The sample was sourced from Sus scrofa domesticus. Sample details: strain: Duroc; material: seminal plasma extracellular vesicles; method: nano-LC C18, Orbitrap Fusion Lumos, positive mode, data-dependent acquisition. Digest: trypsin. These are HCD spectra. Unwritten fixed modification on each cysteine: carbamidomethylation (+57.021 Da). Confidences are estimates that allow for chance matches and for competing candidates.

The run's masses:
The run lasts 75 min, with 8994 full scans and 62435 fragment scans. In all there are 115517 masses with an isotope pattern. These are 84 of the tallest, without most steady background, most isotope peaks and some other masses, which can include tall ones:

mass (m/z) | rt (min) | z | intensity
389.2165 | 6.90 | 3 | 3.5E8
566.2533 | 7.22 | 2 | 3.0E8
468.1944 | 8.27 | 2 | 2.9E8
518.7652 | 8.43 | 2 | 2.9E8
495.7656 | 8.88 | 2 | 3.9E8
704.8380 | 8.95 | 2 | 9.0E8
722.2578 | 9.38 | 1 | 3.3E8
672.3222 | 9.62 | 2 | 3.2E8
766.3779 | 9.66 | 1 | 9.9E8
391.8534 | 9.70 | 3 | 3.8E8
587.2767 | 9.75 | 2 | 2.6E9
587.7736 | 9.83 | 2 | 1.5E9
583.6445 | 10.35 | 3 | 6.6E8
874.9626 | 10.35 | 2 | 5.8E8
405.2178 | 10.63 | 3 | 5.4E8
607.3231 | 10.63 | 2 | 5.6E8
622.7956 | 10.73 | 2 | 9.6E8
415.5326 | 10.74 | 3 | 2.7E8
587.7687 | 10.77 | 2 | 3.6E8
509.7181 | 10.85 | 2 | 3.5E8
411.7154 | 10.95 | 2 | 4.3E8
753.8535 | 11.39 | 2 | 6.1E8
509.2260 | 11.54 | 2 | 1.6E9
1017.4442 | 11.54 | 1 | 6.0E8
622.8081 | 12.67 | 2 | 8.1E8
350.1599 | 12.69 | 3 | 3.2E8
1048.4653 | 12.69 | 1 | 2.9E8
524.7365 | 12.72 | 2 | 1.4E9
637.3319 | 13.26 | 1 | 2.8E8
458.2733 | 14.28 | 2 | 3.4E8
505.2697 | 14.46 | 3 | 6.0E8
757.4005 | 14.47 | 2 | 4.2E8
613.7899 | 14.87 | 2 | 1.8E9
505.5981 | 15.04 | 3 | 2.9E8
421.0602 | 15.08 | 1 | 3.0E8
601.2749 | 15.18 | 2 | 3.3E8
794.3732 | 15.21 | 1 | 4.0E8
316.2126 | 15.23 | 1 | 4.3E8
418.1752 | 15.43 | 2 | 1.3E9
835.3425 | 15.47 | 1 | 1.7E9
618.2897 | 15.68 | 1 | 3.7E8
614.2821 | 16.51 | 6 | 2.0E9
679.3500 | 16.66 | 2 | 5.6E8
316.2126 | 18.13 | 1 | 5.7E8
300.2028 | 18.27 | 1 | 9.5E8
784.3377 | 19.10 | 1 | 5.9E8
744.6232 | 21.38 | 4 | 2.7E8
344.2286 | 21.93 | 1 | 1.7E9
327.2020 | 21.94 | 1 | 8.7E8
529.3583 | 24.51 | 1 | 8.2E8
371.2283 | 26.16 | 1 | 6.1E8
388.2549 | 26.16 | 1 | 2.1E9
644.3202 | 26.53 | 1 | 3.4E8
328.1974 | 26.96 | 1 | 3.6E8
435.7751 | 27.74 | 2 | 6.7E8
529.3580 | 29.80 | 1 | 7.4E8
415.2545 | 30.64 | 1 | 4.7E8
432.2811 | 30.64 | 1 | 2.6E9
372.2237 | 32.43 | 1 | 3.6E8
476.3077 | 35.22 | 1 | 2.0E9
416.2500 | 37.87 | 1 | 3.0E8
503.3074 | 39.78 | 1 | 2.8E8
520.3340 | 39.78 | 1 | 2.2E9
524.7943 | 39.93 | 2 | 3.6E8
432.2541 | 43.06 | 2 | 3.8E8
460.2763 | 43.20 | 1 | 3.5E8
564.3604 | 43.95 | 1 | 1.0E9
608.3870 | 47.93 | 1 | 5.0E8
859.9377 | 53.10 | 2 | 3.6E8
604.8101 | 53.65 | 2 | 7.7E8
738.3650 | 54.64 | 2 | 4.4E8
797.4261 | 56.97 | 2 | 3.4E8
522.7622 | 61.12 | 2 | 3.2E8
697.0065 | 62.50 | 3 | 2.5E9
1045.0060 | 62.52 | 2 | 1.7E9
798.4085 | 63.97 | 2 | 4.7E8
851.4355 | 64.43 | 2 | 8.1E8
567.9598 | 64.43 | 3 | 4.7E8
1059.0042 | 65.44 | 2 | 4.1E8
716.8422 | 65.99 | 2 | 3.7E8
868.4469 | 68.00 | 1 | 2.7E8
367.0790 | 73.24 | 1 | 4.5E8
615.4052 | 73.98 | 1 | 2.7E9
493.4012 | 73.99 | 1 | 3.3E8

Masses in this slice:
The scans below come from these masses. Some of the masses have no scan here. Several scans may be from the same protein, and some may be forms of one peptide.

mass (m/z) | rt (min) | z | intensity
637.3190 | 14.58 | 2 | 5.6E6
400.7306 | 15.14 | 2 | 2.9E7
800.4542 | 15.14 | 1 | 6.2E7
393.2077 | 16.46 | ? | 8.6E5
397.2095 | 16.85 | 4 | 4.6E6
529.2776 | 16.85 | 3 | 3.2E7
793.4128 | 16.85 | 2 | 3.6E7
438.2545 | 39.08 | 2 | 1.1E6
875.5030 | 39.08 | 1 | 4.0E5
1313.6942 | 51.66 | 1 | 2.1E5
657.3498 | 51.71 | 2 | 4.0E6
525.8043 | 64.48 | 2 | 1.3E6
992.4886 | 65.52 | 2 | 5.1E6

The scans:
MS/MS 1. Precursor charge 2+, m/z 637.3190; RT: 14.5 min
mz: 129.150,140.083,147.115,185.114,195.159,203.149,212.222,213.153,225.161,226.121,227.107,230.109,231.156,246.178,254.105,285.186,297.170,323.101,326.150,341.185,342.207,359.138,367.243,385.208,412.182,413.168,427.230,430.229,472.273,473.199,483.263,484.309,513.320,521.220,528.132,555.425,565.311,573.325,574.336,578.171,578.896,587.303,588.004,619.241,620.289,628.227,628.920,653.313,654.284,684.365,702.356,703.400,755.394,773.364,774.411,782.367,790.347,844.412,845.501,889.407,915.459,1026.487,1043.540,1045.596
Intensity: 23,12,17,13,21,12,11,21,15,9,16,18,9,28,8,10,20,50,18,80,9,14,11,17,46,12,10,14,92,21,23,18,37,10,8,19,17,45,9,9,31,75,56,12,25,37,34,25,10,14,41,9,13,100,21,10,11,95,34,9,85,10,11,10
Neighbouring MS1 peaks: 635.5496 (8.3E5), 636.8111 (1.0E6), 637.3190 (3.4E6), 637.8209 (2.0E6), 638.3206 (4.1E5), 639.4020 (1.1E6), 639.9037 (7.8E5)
Top hit: ETQAAAETPEVK
How sure: near certain, 99%
Explained peaks: y1 = 147.115; y2 = 246.178; b4-H2O = 412.182; b4-NH3 = 413.168; y4 = 472.273; y5 = 573.325; y5 isotope = 574.336; y6-H2O = 684.365; y6 = 702.356; y7-H2O = 755.394; y8 = 844.412; y9 = 915.459; y10-NH3 = 1026.487; y10 = 1043.540

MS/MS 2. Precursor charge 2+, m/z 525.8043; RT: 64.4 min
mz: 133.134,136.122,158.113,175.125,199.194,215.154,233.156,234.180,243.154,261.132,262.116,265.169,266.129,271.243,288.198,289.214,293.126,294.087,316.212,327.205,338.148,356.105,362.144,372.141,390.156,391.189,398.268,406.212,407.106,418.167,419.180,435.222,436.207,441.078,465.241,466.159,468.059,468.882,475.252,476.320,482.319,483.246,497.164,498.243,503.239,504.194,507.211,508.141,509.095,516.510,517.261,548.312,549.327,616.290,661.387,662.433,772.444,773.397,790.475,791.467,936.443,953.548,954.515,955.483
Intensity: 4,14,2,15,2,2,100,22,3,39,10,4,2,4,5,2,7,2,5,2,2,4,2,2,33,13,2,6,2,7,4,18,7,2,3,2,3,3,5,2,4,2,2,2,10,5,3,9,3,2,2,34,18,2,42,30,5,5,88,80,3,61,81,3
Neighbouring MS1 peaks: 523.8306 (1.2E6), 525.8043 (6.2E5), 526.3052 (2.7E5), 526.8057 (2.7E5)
Top hit: PYEIIFLR
How sure: near certain, 99%
Explained peaks: y1 = 175.125; b2 = 261.132; y2 = 288.198; b3-H2O = 372.141; b3 = 390.156; a4 = 475.252; b4 = 503.239; y6-H2O = 772.444; y6 = 790.475; y6 isotope = 791.467; y7 = 953.548

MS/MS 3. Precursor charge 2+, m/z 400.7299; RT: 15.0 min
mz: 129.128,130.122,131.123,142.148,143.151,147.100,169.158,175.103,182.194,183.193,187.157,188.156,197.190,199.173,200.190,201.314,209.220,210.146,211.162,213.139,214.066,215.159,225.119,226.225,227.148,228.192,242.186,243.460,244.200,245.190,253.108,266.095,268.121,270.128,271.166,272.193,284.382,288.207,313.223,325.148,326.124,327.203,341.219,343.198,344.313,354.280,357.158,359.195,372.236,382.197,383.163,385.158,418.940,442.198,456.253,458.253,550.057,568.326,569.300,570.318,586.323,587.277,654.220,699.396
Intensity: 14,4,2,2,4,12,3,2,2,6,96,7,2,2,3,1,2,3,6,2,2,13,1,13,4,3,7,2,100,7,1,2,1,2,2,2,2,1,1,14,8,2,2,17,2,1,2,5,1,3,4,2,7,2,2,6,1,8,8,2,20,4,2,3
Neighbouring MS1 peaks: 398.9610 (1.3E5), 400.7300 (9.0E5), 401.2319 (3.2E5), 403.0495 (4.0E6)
Top hit: TLQVDPK
How sure: very likely, 85%
Explained peaks: y2-NH3 = 227.148; b3 = 343.198; y3 = 359.195; y4 = 458.253; y5-H2O = 568.326; y5-NH3 = 569.300; y5 = 586.323; y6 = 699.396

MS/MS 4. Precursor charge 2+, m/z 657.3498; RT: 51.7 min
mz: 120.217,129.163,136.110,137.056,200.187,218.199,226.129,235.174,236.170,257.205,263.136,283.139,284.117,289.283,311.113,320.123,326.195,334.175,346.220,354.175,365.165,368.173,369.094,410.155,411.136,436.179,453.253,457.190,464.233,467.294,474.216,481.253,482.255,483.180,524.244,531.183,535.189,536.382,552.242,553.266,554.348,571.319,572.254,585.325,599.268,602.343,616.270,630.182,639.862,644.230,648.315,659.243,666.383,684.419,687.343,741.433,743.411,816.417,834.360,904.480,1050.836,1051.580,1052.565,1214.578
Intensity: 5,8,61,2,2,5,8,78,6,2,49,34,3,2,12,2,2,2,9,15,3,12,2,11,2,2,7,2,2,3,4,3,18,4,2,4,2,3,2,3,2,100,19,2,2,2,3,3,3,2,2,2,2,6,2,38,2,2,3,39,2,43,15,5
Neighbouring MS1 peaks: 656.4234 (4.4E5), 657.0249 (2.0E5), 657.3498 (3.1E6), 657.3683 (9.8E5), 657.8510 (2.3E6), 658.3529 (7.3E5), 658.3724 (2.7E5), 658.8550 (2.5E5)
Top hit: VYFYGIPQGAKA
How sure: near certain, 99%
Explained peaks: b2 = 263.136; internal-PQG = 283.139; internal-YGI = 334.175; y4 = 346.220; internal-PQGA = 354.175; internal-FYGI = 481.253; y6 = 571.319; y7 = 684.419; y8 = 741.433; y9 = 904.480; y10 = 1051.580; y11 = 1214.578

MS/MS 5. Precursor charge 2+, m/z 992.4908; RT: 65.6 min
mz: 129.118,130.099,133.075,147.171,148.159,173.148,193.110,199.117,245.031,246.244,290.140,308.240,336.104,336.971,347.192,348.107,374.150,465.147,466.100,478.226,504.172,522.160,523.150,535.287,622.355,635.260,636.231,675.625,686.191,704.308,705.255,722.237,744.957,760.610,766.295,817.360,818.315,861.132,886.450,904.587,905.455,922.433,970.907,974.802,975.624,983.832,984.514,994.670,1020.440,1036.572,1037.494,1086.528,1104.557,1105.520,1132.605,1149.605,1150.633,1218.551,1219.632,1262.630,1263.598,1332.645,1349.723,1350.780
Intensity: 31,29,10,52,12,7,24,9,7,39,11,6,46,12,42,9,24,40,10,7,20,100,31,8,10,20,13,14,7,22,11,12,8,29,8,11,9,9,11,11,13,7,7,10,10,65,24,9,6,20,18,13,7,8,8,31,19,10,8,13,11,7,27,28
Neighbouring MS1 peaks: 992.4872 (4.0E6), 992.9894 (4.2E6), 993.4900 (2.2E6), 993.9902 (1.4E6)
Top hit: [+27.9949]-FCEGLSILNRGSSGMTVK
How sure: toss-up, 40%
Explained peaks: b2 = 336.104; b3 = 465.147; b4-H2O = 504.172; b4 = 522.160; y5 = 535.287; b5 = 635.260; b7-H2O = 817.360; y9-NH3 = 905.455; y11-NH3 = 1132.605; y11 = 1149.605; b10 = 1218.551; y13-NH3 = 1332.645; y13 = 1349.723

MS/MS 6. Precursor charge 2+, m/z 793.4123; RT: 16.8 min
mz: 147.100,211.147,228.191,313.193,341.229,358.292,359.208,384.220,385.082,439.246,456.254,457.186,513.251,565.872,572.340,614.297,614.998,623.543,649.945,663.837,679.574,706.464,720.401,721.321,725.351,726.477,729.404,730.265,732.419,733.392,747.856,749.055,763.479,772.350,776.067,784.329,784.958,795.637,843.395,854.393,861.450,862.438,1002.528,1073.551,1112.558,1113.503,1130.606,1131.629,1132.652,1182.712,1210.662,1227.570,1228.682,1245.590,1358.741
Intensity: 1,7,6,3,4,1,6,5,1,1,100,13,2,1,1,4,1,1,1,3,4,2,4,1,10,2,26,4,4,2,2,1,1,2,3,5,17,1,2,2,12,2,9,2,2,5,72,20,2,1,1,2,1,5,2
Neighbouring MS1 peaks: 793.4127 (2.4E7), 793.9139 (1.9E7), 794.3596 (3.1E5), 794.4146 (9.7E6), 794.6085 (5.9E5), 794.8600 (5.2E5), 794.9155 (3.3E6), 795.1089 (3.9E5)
Top hit: ARIN[+0.9840]GPDECGRVIK
How sure: near certain, 99%
Explained peaks: internal-GRV = 313.193; b3 = 341.229; b4-NH3 = 439.246; b4 = 456.254; b11++ = 614.297; b12++ = 663.837; b7 = 725.351; y6 = 732.419; b8 = 854.393; y7 = 861.450; y9 = 1073.551; y10-H2O = 1112.558; y10-NH3 = 1113.503; y10 = 1130.606; b11 = 1227.570; y11 = 1245.590

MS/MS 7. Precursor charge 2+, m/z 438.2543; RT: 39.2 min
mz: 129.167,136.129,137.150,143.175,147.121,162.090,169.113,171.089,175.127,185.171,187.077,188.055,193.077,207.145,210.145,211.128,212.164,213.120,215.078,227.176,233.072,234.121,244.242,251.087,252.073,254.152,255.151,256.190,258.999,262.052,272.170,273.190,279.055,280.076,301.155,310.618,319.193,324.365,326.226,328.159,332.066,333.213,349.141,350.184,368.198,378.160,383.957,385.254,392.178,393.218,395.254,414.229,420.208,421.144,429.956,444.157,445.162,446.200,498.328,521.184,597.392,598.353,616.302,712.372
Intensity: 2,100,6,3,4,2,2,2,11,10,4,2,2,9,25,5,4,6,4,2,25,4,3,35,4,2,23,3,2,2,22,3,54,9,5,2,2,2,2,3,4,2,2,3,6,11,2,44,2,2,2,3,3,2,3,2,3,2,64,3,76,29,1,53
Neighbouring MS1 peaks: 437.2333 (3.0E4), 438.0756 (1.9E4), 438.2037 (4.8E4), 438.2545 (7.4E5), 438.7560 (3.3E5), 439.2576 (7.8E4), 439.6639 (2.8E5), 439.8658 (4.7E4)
Top hit: YDVILPR
How sure: near certain, 98%
Explained peaks: y2-NH3 = 255.151; y2 = 272.170; a3 = 350.184; b3 = 378.160; y3 = 385.254; y4 = 498.328; y5 = 597.392

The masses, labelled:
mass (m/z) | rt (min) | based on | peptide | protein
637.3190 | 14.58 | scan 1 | ETQAAAETPEVK | BASP1
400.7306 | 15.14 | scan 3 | TLQVDPK | Major seminal plasma glycoprotein PSP-I (P35495)
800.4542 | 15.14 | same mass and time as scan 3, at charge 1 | TLQVDPK | Major seminal plasma glycoprotein PSP-I (P35495)
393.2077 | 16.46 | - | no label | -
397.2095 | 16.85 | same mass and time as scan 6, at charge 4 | ARIN[+0.9840]GPDECGRVIK | Major seminal plasma glycoprotein PSP-II (P35496)
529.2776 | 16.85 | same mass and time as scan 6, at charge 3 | ARIN[+0.9840]GPDECGRVIK | Major seminal plasma glycoprotein PSP-II (P35496)
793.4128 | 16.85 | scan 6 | ARIN[+0.9840]GPDECGRVIK | Major seminal plasma glycoprotein PSP-II (P35496)
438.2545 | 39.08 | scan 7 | YDVILPR | GPRC5C
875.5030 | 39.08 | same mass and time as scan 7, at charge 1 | YDVILPR | GPRC5C
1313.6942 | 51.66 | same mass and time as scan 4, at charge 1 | VYFYGIPQGAKA | SPMI (or a close relative)
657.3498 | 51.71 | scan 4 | VYFYGIPQGAKA | SPMI (or a close relative)
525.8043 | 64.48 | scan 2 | PYEIIFLR | Major seminal plasma glycoprotein PSP-I (P35495)
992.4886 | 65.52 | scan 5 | [+27.9949]-FCEGLSILNRGSSGMTVK (only a guess) | Major seminal plasma glycoprotein PSP-I (P35495), if the peptide is right

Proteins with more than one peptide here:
- Scans 2 and 3: 2 peptides of Major seminal plasma glycoprotein PSP-I (P35495). These scans cover residues 54-60 and 122-129 of its 133 residues. Scan 5 may belong here too.